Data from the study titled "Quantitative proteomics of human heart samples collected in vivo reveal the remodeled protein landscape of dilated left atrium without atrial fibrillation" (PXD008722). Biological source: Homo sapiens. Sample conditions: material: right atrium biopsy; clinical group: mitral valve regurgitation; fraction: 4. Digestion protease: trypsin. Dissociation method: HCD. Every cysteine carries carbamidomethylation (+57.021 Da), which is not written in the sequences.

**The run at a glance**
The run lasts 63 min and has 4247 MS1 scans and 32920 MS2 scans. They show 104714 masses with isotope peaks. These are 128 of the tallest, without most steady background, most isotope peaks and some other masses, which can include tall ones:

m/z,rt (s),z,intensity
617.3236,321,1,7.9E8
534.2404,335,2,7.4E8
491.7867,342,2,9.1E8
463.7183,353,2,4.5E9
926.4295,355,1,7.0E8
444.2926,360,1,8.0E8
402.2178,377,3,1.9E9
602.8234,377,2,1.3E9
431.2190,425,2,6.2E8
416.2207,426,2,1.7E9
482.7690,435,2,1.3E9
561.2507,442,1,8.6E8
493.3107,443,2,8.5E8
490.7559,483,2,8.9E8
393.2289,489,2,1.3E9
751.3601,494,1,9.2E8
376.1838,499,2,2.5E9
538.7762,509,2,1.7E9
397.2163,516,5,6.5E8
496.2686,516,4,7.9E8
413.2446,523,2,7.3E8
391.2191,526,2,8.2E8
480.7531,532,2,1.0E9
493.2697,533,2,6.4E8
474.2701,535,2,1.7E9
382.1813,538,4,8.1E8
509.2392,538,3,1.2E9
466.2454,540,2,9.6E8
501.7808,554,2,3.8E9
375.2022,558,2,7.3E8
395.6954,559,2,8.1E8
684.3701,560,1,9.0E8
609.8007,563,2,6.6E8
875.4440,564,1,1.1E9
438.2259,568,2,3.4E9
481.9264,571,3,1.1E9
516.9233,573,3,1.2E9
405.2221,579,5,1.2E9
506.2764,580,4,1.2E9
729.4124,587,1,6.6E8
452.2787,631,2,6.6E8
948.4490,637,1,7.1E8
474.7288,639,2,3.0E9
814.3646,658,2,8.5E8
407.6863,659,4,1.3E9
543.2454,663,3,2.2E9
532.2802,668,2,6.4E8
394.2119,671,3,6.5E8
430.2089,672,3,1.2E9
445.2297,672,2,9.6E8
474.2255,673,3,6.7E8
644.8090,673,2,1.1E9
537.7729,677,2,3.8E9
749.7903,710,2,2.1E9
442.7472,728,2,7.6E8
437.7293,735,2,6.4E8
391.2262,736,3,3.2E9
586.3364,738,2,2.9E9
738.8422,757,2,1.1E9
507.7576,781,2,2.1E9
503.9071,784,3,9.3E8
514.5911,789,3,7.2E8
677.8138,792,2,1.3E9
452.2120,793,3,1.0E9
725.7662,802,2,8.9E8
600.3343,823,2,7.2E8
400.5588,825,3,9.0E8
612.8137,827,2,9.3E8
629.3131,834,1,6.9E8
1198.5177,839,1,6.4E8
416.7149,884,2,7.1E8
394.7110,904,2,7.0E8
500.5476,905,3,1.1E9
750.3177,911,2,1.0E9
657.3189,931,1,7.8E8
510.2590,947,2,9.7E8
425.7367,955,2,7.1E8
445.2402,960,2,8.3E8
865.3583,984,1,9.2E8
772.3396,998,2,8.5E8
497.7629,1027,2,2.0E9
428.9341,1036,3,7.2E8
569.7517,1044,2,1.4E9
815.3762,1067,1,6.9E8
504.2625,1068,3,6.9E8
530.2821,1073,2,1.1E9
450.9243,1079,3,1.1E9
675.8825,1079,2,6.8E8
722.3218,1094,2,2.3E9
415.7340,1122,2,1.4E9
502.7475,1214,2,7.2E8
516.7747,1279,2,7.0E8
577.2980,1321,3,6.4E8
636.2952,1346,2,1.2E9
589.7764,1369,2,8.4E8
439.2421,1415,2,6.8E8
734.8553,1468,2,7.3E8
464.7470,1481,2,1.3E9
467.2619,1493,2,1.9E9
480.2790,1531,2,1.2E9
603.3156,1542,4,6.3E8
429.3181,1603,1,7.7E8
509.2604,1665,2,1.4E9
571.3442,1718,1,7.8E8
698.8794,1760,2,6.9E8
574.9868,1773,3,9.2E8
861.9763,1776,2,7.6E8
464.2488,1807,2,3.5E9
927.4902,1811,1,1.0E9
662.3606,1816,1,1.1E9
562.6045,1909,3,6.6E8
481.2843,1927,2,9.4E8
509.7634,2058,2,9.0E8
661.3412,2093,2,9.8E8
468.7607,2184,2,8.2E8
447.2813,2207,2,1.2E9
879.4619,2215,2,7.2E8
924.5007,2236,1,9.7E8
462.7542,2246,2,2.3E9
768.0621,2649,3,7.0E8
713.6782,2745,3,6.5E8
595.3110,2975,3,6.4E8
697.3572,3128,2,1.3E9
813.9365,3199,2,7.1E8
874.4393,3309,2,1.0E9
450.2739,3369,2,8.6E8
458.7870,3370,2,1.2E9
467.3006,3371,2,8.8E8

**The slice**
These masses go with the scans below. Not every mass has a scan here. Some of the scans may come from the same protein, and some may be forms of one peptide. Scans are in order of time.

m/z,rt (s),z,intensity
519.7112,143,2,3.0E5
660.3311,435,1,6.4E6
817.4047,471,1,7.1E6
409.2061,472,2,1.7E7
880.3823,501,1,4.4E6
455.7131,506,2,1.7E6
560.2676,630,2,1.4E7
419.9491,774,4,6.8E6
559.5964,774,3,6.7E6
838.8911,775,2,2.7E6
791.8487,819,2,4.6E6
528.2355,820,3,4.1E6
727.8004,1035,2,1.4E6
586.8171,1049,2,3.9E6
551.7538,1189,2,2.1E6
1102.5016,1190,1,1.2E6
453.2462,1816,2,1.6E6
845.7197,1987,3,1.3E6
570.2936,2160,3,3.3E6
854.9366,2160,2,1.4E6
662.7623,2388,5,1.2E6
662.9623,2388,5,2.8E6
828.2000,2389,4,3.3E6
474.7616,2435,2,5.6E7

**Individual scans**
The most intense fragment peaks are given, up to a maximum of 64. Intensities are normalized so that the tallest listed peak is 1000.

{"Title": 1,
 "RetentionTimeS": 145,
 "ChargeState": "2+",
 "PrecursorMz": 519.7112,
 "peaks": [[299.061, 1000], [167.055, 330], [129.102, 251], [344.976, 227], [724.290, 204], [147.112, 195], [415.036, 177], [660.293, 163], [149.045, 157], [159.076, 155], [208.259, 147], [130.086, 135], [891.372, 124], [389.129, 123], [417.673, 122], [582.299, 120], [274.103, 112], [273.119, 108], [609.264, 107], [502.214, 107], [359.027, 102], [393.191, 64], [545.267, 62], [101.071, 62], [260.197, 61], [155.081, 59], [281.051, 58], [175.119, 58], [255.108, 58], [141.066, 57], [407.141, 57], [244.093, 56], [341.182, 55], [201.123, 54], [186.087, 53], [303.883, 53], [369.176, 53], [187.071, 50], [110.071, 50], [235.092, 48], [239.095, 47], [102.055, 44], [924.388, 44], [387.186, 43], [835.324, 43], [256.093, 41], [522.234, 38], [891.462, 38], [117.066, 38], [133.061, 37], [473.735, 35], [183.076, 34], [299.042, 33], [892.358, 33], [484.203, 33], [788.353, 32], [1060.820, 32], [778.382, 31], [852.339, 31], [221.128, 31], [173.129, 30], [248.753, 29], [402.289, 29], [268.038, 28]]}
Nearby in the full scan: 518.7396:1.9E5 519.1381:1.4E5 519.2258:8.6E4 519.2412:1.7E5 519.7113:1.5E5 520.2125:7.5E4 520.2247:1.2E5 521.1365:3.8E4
Rank 1: ADQDSEAM[Oxidation]R
Confidence in the match: 0.90
Protein: Talin-2 (TLN2, Q9Y4G6)
What each peak is: imm(Q) = 101.07, imm(E) = 102.06, a2 = 159.08, y1 = 175.12, b2 = 187.07, y3 = 393.19, y7-H2O^2+ = 417.67, y4 = 522.23, y5-CH4SO = 545.27, y5 = 609.26, y6-CH4SO = 660.29, y6 = 724.29, y7-CH4SO = 788.35, y7-NH3 = 835.32

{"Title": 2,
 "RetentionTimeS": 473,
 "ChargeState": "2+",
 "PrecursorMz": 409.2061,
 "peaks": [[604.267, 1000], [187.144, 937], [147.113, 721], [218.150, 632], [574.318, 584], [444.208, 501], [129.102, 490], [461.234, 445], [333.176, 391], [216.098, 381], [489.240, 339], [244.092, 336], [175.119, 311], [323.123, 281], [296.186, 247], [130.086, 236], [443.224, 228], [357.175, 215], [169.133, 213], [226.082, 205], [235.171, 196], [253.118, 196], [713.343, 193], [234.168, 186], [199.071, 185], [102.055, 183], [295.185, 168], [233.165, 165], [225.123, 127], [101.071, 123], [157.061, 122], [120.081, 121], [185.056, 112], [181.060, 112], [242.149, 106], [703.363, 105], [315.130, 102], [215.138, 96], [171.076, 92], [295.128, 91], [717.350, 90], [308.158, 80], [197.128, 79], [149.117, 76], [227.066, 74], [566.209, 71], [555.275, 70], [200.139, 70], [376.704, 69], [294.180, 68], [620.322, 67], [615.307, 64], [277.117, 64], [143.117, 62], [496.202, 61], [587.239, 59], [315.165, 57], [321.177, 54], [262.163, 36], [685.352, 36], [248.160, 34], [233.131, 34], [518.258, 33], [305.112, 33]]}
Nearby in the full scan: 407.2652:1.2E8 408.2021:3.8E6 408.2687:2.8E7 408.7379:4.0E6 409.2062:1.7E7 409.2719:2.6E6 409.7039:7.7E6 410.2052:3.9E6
Rank 1: NELQDAK
Confidence in the match: 0.99
Protein: Talin-2 (TLN2, Q9Y4G6)
What each peak is: imm(Q) = 101.07, imm(E) = 102.06, y1-H2O = 129.10, y1-NH3 = 130.09, y1 = 147.11, y2-H2O = 200.14, a2 = 216.10, y2 = 218.15, b2-H2O = 226.08, b2-NH3 = 227.07, b2 = 244.09, int QDA = 315.13, y3-H2O = 315.17, y3 = 333.18, b3 = 357.18, y4-H2O = 443.22, y4-NH3 = 444.21, y4 = 461.23, y5 = 574.32, y6-H2O = 685.35, y6 = 703.36

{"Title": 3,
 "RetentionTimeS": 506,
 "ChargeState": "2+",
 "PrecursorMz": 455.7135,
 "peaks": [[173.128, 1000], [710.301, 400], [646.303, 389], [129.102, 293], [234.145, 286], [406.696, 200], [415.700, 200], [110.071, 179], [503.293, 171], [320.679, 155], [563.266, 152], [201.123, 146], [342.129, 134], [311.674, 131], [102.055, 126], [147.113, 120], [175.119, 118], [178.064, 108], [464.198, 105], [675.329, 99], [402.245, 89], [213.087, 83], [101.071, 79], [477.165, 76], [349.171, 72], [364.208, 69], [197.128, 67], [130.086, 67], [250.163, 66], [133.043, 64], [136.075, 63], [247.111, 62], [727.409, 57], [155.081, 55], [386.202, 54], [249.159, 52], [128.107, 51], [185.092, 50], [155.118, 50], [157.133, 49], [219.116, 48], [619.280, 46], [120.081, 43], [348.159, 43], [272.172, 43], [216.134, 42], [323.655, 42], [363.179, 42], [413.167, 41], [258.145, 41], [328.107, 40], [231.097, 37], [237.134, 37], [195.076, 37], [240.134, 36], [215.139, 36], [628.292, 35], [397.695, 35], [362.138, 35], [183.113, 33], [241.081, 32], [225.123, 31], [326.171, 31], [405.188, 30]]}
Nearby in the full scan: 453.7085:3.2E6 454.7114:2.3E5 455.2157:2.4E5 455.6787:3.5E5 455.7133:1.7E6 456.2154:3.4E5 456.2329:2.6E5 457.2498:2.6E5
Rank 1: TVM[Oxidation]VDDSK
Confidence in the match: 0.99
Protein: Talin-2 (TLN2, Q9Y4G6)
What each peak is: y1-H2O = 129.10, y1-NH3 = 130.09, y1 = 147.11, a2 = 173.13, b2-H2O = 183.11, b2 = 201.12, y2-H2O = 216.13, y2 = 234.15, b3 = 348.16, y3 = 349.17, int M[Oxidation]VD = 362.14, y7^2+ = 405.19, y4 = 464.20, int M[Oxidation]VDD = 477.17, y5 = 563.27, y6-CH4SO = 646.30, y6 = 710.30

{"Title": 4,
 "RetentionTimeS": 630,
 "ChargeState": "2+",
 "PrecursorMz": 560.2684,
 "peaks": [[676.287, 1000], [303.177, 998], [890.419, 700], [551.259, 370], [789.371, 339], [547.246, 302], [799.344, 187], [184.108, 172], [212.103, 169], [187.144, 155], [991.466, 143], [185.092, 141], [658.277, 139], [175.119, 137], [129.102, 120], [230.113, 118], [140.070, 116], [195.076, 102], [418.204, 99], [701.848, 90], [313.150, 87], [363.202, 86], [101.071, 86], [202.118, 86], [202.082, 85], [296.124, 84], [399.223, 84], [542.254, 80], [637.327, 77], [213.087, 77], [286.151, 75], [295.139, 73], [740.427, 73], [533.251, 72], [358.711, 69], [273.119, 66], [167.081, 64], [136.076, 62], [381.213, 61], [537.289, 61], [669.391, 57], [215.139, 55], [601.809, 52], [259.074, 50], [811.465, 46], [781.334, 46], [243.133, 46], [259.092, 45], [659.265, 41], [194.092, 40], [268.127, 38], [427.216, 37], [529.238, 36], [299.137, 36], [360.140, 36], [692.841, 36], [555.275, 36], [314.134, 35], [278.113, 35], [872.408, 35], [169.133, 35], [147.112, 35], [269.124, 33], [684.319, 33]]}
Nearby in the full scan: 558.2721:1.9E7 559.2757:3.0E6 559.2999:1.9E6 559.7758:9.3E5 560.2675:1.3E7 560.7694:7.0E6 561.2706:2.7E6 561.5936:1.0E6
Rank 1: QTTIEEDQR
Confidence in the match: 0.99
Protein: Titin (TTN, Q8WZ42)
What each peak is: a1 = 101.07, y1 = 175.12, int TI-CO = 187.14, a2 = 202.12, b2-H2O = 212.10, b2-NH3 = 213.09, int TI = 215.14, b2 = 230.11, int IE = 243.13, int EE = 259.09, y2-NH3 = 286.15, y2 = 303.18, b3-H2O = 313.15, b3-NH3 = 314.13, y3 = 418.20, b4-NH3 = 427.22, y4-H2O = 529.24, y4 = 547.25, p-H2O^2+ = 551.26, b5-H2O = 555.28, y5-H2O = 658.28, y5-NH3 = 659.27, y5 = 676.29, b6-H2O = 684.32, y6 = 789.37, b7-H2O = 799.34, y7-H2O = 872.41, y7 = 890.42, y8 = 991.47

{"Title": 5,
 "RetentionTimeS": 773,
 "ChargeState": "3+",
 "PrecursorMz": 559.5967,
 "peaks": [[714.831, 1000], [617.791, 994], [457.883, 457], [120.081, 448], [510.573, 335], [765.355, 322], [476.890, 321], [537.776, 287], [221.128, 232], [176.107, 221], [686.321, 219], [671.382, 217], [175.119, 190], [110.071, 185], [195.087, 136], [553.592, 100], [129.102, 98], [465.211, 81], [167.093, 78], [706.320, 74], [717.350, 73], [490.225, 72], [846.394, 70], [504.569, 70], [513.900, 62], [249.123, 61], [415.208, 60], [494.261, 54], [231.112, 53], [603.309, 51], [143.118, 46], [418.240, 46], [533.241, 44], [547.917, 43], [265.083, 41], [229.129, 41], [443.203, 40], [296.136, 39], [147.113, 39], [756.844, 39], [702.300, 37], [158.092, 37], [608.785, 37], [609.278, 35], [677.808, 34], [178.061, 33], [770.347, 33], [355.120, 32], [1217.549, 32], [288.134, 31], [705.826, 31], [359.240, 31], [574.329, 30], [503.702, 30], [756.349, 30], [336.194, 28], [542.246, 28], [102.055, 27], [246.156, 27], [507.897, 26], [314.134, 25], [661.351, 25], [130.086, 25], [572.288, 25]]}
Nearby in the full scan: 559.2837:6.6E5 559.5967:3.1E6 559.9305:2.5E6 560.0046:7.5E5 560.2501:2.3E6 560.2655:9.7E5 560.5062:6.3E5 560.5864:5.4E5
Rank 1: FTGHCSCRPGVSGVR
Confidence in the match: 0.99
Protein: Laminin subunit beta-2 (LAMB2, P55268)
What each peak is: imm(H) = 110.07, imm(F) = 120.08, y1-NH3 = 158.09, int GH-CO = 167.09, y1 = 175.12, int GH = 195.09, a2 = 221.13, b2-H2O = 231.11, b2 = 249.12, b3-H2O = 288.13, int TGH = 296.14, y7^2+ = 336.19, int GHC = 355.12, a4 = 415.21, y4 = 418.24, b4 = 443.20, y12^3+ = 457.88, y13^3+ = 476.89, y9^2+ = 494.26, b8^2+ = 503.70, y14^3+ = 510.57, y10^2+ = 537.78, p-H2O^3+ = 553.59, y6 = 574.33, y11-H2O^2+ = 608.79, y11-NH3^2+ = 609.28, y11^2+ = 617.79, y7 = 671.38, y12-NH3^2+ = 677.81, y12^2+ = 686.32, b13^2+ = 702.30, y13-H2O^2+ = 705.83, y13-NH3^2+ = 706.32, y13^2+ = 714.83, y14-H2O^2+ = 756.35, y14-NH3^2+ = 756.84, y14^2+ = 765.36, y11-NH3 = 1217.55
Further peaks fit a co-eluting peptide: GSEENLDEAR, 2+, precursor 560.25. Ions: y2 = 246.16, y4 = 490.23, y5 = 603.31, y6 = 717.35, y7 = 846.39

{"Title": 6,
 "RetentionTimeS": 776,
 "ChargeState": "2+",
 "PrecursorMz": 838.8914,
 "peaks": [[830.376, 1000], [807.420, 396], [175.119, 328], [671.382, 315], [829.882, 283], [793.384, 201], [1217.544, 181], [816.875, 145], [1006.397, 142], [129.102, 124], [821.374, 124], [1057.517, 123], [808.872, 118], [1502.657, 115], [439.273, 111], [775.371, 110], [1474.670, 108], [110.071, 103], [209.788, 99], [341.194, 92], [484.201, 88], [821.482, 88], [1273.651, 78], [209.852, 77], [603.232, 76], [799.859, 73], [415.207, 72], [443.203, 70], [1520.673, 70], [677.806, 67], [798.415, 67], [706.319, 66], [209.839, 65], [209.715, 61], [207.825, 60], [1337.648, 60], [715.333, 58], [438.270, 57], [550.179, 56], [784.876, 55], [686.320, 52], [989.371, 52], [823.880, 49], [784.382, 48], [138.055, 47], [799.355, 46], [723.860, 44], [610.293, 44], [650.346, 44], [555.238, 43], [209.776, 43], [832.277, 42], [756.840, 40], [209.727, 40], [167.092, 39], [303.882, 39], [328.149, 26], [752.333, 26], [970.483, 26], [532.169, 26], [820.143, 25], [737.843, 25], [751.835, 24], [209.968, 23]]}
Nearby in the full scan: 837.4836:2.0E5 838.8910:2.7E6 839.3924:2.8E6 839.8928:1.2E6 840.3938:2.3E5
Same neutral mass as scan 5, at another charge and at about the same time. Shared peaks include scan 5's b4, y1, y7 and y12^2+.
Rank 1: FTGHCSCRPGVSGVR
Confidence in the match: 0.90
Protein: Laminin subunit beta-2 (LAMB2, P55268)
What each peak is: imm(H) = 110.07, y1 = 175.12, a4 = 415.21, b4 = 443.20, b5 = 603.23, y7 = 671.38, y12-NH3^2+ = 677.81, y12^2+ = 686.32, y13-NH3^2+ = 706.32, b14^2+ = 751.84, b14^2+ isotope = 752.33, y14-NH3^2+ = 756.84, p-H2O^2+ = 829.88, p-NH3^2+ = 830.38, b7-H2O = 832.28, y9-NH3 = 970.48, b8-NH3 = 989.37, b8 = 1006.40, y10-NH3 = 1057.52, y11-NH3 = 1217.54, a14 = 1474.67, b14 = 1502.66

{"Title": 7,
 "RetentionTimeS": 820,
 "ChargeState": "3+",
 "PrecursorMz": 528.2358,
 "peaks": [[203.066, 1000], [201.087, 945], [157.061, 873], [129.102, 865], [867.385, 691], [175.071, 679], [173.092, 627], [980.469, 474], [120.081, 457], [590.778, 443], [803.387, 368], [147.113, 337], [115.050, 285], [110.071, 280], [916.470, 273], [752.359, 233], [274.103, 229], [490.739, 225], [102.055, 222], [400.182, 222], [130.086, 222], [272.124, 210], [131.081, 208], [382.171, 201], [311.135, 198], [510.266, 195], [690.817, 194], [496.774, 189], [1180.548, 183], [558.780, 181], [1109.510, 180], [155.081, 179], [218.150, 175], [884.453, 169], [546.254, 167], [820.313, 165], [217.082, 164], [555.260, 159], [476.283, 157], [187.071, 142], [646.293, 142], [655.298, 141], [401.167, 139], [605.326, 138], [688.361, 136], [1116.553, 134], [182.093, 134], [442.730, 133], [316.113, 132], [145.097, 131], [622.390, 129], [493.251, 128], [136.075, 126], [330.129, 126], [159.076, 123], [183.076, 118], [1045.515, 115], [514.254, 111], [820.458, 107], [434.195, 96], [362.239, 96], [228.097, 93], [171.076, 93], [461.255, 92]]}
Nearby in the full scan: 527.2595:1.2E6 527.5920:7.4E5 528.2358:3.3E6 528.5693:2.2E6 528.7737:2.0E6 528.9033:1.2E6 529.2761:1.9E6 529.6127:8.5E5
Rank 1: SDAEAEIDM[Oxidation]ENSKK
Confidence in the match: 0.99
Protein: Talin-2 (TLN2, Q9Y4G6)
What each peak is: imm(E) = 102.06, y1-H2O = 129.10, y1-NH3 = 130.09, y1 = 147.11, a2 = 175.07, b2 = 203.07, int AEA = 272.12, b3 = 274.10, int DAE = 316.11, int EAE = 330.13, y3 = 362.24, int AEAE = 401.17, y7^2+ = 434.20, y4 = 476.28, y8^2+ = 490.74, y9-H2O^2+ = 546.25, y9^2+ = 555.26, y10-CH4SO^2+ = 558.78, y10^2+ = 590.78, y5 = 605.33, y11-H2O^2+ = 646.29, y11^2+ = 655.30, y6-CH4SO = 688.36, y12^2+ = 690.82, y6 = 752.36, y7-CH4SO = 803.39, y7 = 867.39, y8-CH4SO = 916.47, y8 = 980.47, y9-CH4SO = 1045.52, y9 = 1109.51, y10-CH4SO = 1116.55, y10 = 1180.55

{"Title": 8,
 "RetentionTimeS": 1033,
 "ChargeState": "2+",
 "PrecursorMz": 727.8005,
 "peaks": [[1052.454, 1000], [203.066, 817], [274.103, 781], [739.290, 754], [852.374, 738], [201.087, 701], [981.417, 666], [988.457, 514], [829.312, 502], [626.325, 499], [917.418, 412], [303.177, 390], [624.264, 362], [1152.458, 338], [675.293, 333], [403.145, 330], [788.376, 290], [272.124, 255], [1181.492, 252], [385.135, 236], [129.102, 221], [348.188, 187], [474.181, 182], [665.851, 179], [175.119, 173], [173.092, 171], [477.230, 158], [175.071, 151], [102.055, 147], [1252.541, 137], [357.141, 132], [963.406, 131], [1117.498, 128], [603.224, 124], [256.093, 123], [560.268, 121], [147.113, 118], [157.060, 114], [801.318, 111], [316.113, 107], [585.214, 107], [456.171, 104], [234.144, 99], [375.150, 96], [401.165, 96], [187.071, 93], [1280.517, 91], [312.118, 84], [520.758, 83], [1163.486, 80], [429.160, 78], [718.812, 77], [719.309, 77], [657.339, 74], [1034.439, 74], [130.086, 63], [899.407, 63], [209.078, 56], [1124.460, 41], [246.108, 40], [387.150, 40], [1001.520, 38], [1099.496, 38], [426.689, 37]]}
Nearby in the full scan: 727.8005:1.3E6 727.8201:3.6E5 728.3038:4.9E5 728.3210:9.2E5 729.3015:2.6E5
Relative to scan 7, the neutral mass is about 128.10 Da lighter. Shared peaks include that scan's b2, b3 and y1. Moved by the same mass: that scan's y3 to 234.14 (y2 here), y4 to 348.19 (y3 here), y5 to 477.23 (y4 here), y6 to 624.26 (y5 here), y7 to 739.29 (y6 here).
Rank 1: SDAEAEIDM[Oxidation]ENSK
Confidence in the match: 0.99
Protein: Talin-2 (TLN2, Q9Y4G6)
What each peak is: imm(E) = 102.06, y1-H2O = 129.10, y1-NH3 = 130.09, y1 = 147.11, int AE-CO = 173.09, a2 = 175.07, int DA = 187.07, int AE = 201.09, b2 = 203.07, y2 = 234.14, a3 = 246.11, b3-H2O = 256.09, int AEA = 272.12, b3 = 274.10, int DAE = 316.11, y3 = 348.19, a4 = 375.15, b4-H2O = 385.14, int DAEA = 387.15, int AEAE = 401.17, b4 = 403.15, y7^2+ = 426.69, b5-H2O = 456.17, b5 = 474.18, y4 = 477.23, y5-CH4SO = 560.27, b6-H2O = 585.21, b6 = 603.22, y5 = 624.26, y6-CH4SO = 675.29, y6 = 739.29, y7-CH4SO = 788.38, y7 = 852.37, y8-CH4SO = 917.42, y8-H2O = 963.41, y8 = 981.42, y9-CH4SO = 988.46, y9-H2O = 1034.44, y9 = 1052.45, y10-CH4SO = 1117.50, y10-H2O = 1163.49, y10 = 1181.49, y11 = 1252.54

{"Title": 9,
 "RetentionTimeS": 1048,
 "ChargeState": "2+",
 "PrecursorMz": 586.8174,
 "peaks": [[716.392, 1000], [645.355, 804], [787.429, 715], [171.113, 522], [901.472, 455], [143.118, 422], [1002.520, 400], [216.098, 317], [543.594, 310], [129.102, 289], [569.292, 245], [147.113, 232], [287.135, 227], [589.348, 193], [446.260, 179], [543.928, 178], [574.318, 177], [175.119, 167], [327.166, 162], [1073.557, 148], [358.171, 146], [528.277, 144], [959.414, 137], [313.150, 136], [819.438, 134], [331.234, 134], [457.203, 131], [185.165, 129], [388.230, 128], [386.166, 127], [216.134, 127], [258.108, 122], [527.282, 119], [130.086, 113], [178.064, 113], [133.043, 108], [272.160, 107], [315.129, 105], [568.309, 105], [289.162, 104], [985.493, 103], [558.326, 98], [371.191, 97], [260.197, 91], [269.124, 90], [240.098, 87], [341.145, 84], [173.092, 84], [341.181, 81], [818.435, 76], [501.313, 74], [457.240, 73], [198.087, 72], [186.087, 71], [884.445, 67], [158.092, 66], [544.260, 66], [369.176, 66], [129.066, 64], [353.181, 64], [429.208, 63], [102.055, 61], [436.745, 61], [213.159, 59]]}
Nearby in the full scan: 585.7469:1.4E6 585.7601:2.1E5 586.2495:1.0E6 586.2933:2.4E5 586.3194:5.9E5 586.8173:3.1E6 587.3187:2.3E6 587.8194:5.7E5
Rank 1: VATNAAAQN[Deamidated]AIK
Confidence in the match: 0.98
Protein: Talin-2 (TLN2, Q9Y4G6)
What each peak is: y1-H2O = 129.10, y1-NH3 = 130.09, a2 = 143.12, y1 = 147.11, int NA-CO = 158.09, b2 = 171.11, int AT = 173.09, int NA = 186.09, int TN-H2O = 198.09, int TN = 216.10, y2 = 260.20, int ATN-H2O = 269.12, b3 = 272.16, int ATN = 287.14, int AQN[Deamidated] = 315.13, y3 = 331.23, int ATNA = 358.17, b4-NH3 = 369.18, int AAQN[Deamidated] = 386.17, y4 = 446.26, b5 = 457.24, b6 = 528.28, y5 = 574.32, y6 = 645.36, y7 = 716.39, y8 = 787.43, y9-NH3 = 884.45, y9 = 901.47, y10-NH3 = 985.49, y10 = 1002.52, y11 = 1073.56

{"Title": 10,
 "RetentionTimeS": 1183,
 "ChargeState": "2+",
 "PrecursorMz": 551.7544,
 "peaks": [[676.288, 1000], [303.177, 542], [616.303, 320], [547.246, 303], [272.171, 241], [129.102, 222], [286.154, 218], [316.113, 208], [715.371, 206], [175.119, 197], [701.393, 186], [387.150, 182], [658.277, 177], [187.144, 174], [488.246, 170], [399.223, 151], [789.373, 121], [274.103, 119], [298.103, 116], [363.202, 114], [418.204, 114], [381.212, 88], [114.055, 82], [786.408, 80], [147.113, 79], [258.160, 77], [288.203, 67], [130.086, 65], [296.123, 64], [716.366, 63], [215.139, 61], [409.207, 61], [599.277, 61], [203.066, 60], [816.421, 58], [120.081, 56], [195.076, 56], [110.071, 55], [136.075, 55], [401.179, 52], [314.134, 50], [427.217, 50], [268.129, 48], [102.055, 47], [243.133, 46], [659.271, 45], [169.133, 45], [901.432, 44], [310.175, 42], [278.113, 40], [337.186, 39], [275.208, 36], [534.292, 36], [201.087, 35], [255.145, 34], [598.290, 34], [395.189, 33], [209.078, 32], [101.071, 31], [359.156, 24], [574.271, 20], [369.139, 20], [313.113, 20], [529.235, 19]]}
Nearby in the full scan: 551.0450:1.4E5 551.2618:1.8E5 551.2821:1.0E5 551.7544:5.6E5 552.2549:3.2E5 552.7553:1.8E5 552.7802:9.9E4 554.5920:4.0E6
Against scan 4, this peptide measures about 17.03 Da lighter. The peaks in common include scan 4's y1, y2, y3, y4, y5 and y6.
Rank 1: [Gln->pyro-Glu]-QTTIEEDQR
Confidence in the match: 0.99
Protein: Titin (TTN, Q8WZ42)
What each peak is: imm(Q) = 101.07, imm(E) = 102.06, y1 = 175.12, int TI-CO = 187.14, b2-H2O = 195.08, int TI = 215.14, int IE = 243.13, y2-NH3 = 286.15, b3-H2O = 296.12, y2 = 303.18, b3 = 314.13, y6^2+ = 395.19, a4 = 399.22, y3-NH3 = 401.18, b4-H2O = 409.21, y3 = 418.20, b4 = 427.22, y4-H2O = 529.24, y4 = 547.25, y5-H2O = 658.28, y5 = 676.29, y6 = 789.37

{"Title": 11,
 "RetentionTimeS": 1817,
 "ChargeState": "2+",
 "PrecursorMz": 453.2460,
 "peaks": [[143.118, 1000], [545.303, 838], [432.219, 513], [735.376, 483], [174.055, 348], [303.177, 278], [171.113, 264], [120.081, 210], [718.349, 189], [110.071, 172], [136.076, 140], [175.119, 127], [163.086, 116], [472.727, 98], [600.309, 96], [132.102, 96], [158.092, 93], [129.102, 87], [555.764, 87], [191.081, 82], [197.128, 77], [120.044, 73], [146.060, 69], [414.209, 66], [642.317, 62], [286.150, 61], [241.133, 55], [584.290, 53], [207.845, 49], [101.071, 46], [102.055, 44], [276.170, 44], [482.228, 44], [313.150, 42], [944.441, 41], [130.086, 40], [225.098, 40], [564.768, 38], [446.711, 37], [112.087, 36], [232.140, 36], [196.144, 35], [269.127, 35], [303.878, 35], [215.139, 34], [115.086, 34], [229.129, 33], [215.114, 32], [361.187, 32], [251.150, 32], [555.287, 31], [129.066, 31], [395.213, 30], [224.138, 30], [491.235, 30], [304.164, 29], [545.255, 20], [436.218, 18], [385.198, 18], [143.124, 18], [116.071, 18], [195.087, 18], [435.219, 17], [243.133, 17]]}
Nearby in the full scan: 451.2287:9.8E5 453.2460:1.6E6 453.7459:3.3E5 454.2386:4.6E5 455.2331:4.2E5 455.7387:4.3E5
Rank 1: GIW[Trp->Kynurenin]LEAGR
Confidence in the match: 0.90
Protein: Talin-2 (TLN2, Q9Y4G6)
What each peak is: int AG-CO = 101.07, imm(E) = 102.06, imm(R-NH3) = 112.09, int AG = 129.07, a2 = 143.12, y1-NH3 = 158.09, b2 = 171.11, y1 = 175.12, y2-NH3 = 215.11, int LE-CO = 215.14, y2 = 232.14, int LE = 243.13, int IW[Trp->Kynurenin]-CO = 276.17, y3-NH3 = 286.15, y3 = 303.18, int IW[Trp->Kynurenin] = 304.16, b3 = 361.19, y4-H2O = 414.21, y4 = 432.22, y5 = 545.30, y6-NH3 = 718.35, y6 = 735.38

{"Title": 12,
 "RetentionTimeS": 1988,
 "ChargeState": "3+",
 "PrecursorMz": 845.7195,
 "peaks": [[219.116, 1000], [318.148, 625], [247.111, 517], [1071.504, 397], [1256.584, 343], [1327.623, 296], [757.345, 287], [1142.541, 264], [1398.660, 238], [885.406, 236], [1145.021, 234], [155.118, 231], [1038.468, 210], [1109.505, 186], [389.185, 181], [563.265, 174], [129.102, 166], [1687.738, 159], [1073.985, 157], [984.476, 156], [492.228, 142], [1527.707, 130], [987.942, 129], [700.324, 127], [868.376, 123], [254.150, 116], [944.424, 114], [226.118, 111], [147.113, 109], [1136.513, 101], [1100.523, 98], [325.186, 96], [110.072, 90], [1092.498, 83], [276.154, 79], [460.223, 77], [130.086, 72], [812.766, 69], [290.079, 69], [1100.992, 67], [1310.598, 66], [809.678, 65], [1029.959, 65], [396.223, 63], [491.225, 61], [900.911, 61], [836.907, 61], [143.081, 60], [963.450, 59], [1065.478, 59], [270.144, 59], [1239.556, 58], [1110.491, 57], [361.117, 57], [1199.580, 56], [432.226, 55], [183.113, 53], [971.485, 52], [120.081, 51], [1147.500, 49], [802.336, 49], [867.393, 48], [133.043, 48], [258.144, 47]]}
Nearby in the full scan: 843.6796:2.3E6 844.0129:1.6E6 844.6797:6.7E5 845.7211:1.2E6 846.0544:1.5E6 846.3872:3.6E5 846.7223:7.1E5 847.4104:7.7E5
Rank 1: M[Oxidation]VAAATSSLCEAANASVQGHASEEK
Confidence in the match: 0.99
Protein: Talin-2 (TLN2, Q9Y4G6)
What each peak is: imm(H) = 110.07, y1-H2O = 129.10, y1-NH3 = 130.09, imm(C(cam)) = 133.04, int AA = 143.08, y1 = 147.11, b2-CH4SO = 183.11, a2 = 219.12, b2 = 247.11, b3-CH4SO = 254.15, y2-H2O = 258.14, y2 = 276.15, int CE = 290.08, b3 = 318.15, b4-CH4SO = 325.19, int CEA = 361.12, b4 = 389.19, b5-CH4SO = 396.22, a5 = 432.23, b5 = 460.22, y4 = 492.23, y5 = 563.27, y6 = 700.32, y7 = 757.35, y8-H2O = 867.39, y8-NH3 = 868.38, y8 = 885.41, y17^2+ = 900.91, y18^2+ = 944.42, y9 = 984.48, y19^2+ = 987.94, y20-NH3^2+ = 1029.96, y20^2+ = 1038.47, y21-NH3^2+ = 1065.48, y10 = 1071.50, y21^2+ = 1073.99, y22-NH3^2+ = 1100.99, y22^2+ = 1109.51, y23-NH3^2+ = 1136.51, y11 = 1142.54, y23^2+ = 1145.02, y12-NH3 = 1239.56, y12 = 1256.58, y13-NH3 = 1310.60, y13 = 1327.62, y14 = 1398.66, y15 = 1527.71, y16 = 1687.74

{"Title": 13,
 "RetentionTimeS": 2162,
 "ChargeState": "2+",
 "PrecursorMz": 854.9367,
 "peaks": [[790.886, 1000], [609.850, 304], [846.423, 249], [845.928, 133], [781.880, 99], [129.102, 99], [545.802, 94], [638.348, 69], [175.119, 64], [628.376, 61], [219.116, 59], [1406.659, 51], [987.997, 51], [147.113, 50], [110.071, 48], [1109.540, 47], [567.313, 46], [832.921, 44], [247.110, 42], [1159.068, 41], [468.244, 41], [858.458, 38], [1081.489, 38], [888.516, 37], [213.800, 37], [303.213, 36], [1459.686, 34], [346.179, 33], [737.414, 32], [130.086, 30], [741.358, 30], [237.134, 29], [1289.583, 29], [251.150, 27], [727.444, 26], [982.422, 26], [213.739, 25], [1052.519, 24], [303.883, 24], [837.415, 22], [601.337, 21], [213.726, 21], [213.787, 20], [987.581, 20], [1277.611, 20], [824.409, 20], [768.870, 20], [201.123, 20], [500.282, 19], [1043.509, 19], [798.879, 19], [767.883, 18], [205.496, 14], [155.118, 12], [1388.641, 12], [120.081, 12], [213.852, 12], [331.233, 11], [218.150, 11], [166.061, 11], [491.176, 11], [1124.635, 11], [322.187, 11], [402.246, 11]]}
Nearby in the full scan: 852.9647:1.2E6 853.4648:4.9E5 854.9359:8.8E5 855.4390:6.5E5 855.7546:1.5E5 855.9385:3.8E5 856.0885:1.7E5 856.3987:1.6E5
Rank 1: [Gln->pyro-Glu]-QYTDSTFRVPVERK
Confidence in the match: 0.90
Protein: Ceruloplasmin (CP, P00450)
What each peak is: imm(F) = 120.08, y1-H2O = 129.10, y1-NH3 = 130.09, y1 = 147.11, a2 = 247.11, y2 = 303.21, b4 = 491.18, y10-NH3^2+ = 601.34, y10^2+ = 609.85, y5 = 628.38, y6 = 727.44, b13^2+ = 781.88, p-H2O^2+ = 845.93, p-NH3^2+ = 846.42, b8 = 982.42, b9 = 1081.49, b11 = 1277.61, b12-H2O = 1388.64, b12 = 1406.66

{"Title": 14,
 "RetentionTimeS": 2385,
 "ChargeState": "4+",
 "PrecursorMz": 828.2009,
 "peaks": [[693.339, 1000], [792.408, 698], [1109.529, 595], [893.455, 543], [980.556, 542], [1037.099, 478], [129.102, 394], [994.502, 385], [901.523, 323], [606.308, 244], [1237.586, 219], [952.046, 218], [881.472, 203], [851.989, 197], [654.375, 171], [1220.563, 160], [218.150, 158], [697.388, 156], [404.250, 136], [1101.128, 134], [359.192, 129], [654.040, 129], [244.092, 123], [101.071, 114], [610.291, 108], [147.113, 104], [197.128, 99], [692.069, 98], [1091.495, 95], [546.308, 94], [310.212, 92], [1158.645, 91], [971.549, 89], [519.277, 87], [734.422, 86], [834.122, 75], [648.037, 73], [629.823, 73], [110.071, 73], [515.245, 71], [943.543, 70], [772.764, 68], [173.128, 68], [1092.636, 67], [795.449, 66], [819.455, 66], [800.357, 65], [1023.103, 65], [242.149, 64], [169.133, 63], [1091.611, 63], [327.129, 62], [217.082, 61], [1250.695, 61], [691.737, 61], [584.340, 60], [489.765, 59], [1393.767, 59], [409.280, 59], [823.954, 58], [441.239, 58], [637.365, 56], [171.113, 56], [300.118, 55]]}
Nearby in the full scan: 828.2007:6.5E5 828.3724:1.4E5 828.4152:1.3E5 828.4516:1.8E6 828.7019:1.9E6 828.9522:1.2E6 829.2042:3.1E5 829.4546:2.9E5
Rank 1: KTEPKAPEPISSKPVIVTGLQDTTVSSDSVAK
Confidence in the match: 0.99
Protein: Titin (TTN, Q8WZ42)
What each peak is: imm(Q) = 101.07, y1-H2O = 129.10, y1 = 147.11, int PV-CO = 169.13, int GL = 171.11, int PV = 197.13, int DT = 217.08, y2 = 218.15, int LQ = 242.15, int QD = 244.09, int PVI = 310.21, b3 = 359.19, y4 = 404.25, int PVIV = 409.28, b8^2+ = 441.24, b9^2+ = 489.77, y5 = 519.28, b10^2+ = 546.31, b5 = 584.34, y6 = 606.31, y12-H2O^2+ = 610.29, b6-H2O = 637.37, b19^3+ = 654.04, b19^3+ isotope = 654.38, b20^3+ = 691.74, b20^3+ isotope = 692.07, y7 = 693.34, b13^2+ = 697.39, b21^3+ = 734.42, b22^3+ = 772.76, y8 = 792.41, b15^2+ = 795.45, b16^2+ = 851.99, b8 = 881.47, y9 = 893.46, b17^2+ = 901.52, b18^2+ = 952.05, b19-H2O^2+ = 971.55, b19^2+ = 980.56, y10 = 994.50, b20^2+ = 1037.10, b10 = 1091.61, b21^2+ = 1101.13, y11 = 1109.53, b22^2+ = 1158.65, y12-NH3 = 1220.56, y12 = 1237.59, b24-H2O^2+ = 1250.70, b13 = 1393.77

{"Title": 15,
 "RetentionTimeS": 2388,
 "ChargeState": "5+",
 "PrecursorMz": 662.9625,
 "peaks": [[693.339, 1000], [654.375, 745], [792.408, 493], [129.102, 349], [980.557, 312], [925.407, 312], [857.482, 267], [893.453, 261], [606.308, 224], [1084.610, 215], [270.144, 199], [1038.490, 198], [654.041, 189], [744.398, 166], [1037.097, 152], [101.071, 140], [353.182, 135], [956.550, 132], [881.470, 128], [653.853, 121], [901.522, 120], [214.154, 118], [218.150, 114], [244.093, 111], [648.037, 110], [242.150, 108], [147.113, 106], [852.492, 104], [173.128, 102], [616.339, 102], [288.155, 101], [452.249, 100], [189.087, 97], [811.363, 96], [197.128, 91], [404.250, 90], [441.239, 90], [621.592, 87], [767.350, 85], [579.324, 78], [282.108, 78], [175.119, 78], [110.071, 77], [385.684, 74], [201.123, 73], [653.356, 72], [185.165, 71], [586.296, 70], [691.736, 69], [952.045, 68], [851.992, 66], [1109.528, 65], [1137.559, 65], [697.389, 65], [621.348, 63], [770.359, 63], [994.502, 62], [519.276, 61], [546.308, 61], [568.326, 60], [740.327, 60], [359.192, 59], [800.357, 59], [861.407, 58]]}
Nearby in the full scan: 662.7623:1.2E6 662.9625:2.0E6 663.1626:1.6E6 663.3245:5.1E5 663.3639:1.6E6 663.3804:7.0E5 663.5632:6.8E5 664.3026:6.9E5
Rank 1: KTEPKAPEPISSKPVIVTGLQDTTVSSDSVAK at M+1
Confidence in the match: 0.99
Protein: Titin (TTN, Q8WZ42)
What each peak is: imm(Q) = 101.07, y1-H2O = 129.10, y1 = 147.11, int PV = 197.13, y2-NH3 = 201.12, int LQ-CO = 214.15, y2 = 218.15, int LQ = 242.15, int QD = 244.09, int ISS-H2O = 270.14, int ISS = 288.16, b3 = 359.19, y4 = 404.25, b8^2+ = 441.24, y5 = 519.28, b10^2+ = 546.31, b16^3+ = 568.33, y6 = 606.31, b19^3+ = 654.04, b19^3+ isotope = 654.38, b20^3+ = 691.74, y7 = 693.34, b13^2+ = 697.39, y8 = 792.41, b16^2+ = 851.99, b16^2+ isotope = 852.49, b8 = 881.47, y9 = 893.45, b17^2+ = 901.52, b18^2+ = 952.05, b19^2+ = 980.56, y10 = 994.50, b20^2+ = 1037.10, y11 = 1109.53

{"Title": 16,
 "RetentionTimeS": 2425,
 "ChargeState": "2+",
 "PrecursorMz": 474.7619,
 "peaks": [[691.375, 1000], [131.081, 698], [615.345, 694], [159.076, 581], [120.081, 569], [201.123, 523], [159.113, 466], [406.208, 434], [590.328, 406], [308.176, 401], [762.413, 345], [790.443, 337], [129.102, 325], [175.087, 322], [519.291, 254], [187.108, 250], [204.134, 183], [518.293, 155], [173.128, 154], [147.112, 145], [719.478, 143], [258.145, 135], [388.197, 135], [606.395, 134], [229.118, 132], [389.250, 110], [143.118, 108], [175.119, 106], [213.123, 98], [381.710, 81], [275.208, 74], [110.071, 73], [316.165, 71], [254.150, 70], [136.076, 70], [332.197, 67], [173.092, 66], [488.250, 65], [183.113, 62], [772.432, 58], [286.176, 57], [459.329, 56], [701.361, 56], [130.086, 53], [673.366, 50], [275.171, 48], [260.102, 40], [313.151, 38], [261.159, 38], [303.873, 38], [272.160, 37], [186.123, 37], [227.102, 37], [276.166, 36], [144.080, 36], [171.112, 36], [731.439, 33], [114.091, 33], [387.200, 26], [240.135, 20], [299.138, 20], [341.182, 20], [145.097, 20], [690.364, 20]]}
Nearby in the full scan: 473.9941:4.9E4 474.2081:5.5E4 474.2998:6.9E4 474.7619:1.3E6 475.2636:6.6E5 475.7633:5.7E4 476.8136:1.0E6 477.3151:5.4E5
Rank 1: SVFPELTR
Confidence in the match: 0.99
Protein: Titin (TTN, Q8WZ42)
What each peak is: imm(F) = 120.08, a2 = 159.11, y1 = 175.12, b2 = 187.11, y2 = 276.17, y5^2+ = 308.18, b3-H2O = 316.17, y6^2+ = 381.71, y3 = 389.25, y4 = 518.29, y5 = 615.35, y6 = 762.41

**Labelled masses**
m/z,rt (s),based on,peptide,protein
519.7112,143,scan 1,ADQDSEAM[Oxidation]R,TLN2
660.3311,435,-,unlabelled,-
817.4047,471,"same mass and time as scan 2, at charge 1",NELQDAK,TLN2
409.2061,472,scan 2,NELQDAK,TLN2
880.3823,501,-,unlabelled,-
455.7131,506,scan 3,TVM[Oxidation]VDDSK,TLN2
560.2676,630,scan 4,QTTIEEDQR,TTN
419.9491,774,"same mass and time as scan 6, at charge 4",FTGHCSCRPGVSGVR,LAMB2
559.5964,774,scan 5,FTGHCSCRPGVSGVR,LAMB2
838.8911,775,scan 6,FTGHCSCRPGVSGVR,LAMB2
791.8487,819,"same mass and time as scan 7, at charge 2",SDAEAEIDM[Oxidation]ENSKK,TLN2
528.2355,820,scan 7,SDAEAEIDM[Oxidation]ENSKK,TLN2
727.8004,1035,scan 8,SDAEAEIDM[Oxidation]ENSK,TLN2
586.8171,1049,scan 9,VATNAAAQN[Deamidated]AIK,TLN2
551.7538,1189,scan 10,[Gln->pyro-Glu]-QTTIEEDQR,TTN
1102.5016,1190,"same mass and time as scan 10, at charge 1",[Gln->pyro-Glu]-QTTIEEDQR,TTN
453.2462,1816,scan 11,GIW[Trp->Kynurenin]LEAGR,TLN2
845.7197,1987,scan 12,M[Oxidation]VAAATSSLCEAANASVQGHASEEK,TLN2
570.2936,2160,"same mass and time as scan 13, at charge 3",[Gln->pyro-Glu]-QYTDSTFRVPVERK,CP
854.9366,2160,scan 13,[Gln->pyro-Glu]-QYTDSTFRVPVERK,CP
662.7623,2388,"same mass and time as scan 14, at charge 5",KTEPKAPEPISSKPVIVTGLQDTTVSSDSVAK,TTN
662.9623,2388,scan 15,KTEPKAPEPISSKPVIVTGLQDTTVSSDSVAK at M+1,TTN
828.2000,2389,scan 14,KTEPKAPEPISSKPVIVTGLQDTTVSSDSVAK,TTN
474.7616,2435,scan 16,SVFPELTR,TTN

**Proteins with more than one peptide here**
- Scans 1, 2, 3, 7, 8, 9, 11 and 12: 8 peptides of Talin-2 (TLN2, Q9Y4G6). These scans cover residues 61-68, 101-108, 845-858, 902-913, 1064-1070, 2400-2424 and 2447-2455 of its 2542 residues.
- Scans 4, 10, 14, 15 and 16: 3 peptides of Titin (TTN, Q8WZ42). These scans cover residues 32909-32917, 33410-33417 and 33766-33797 of its 34350 residues.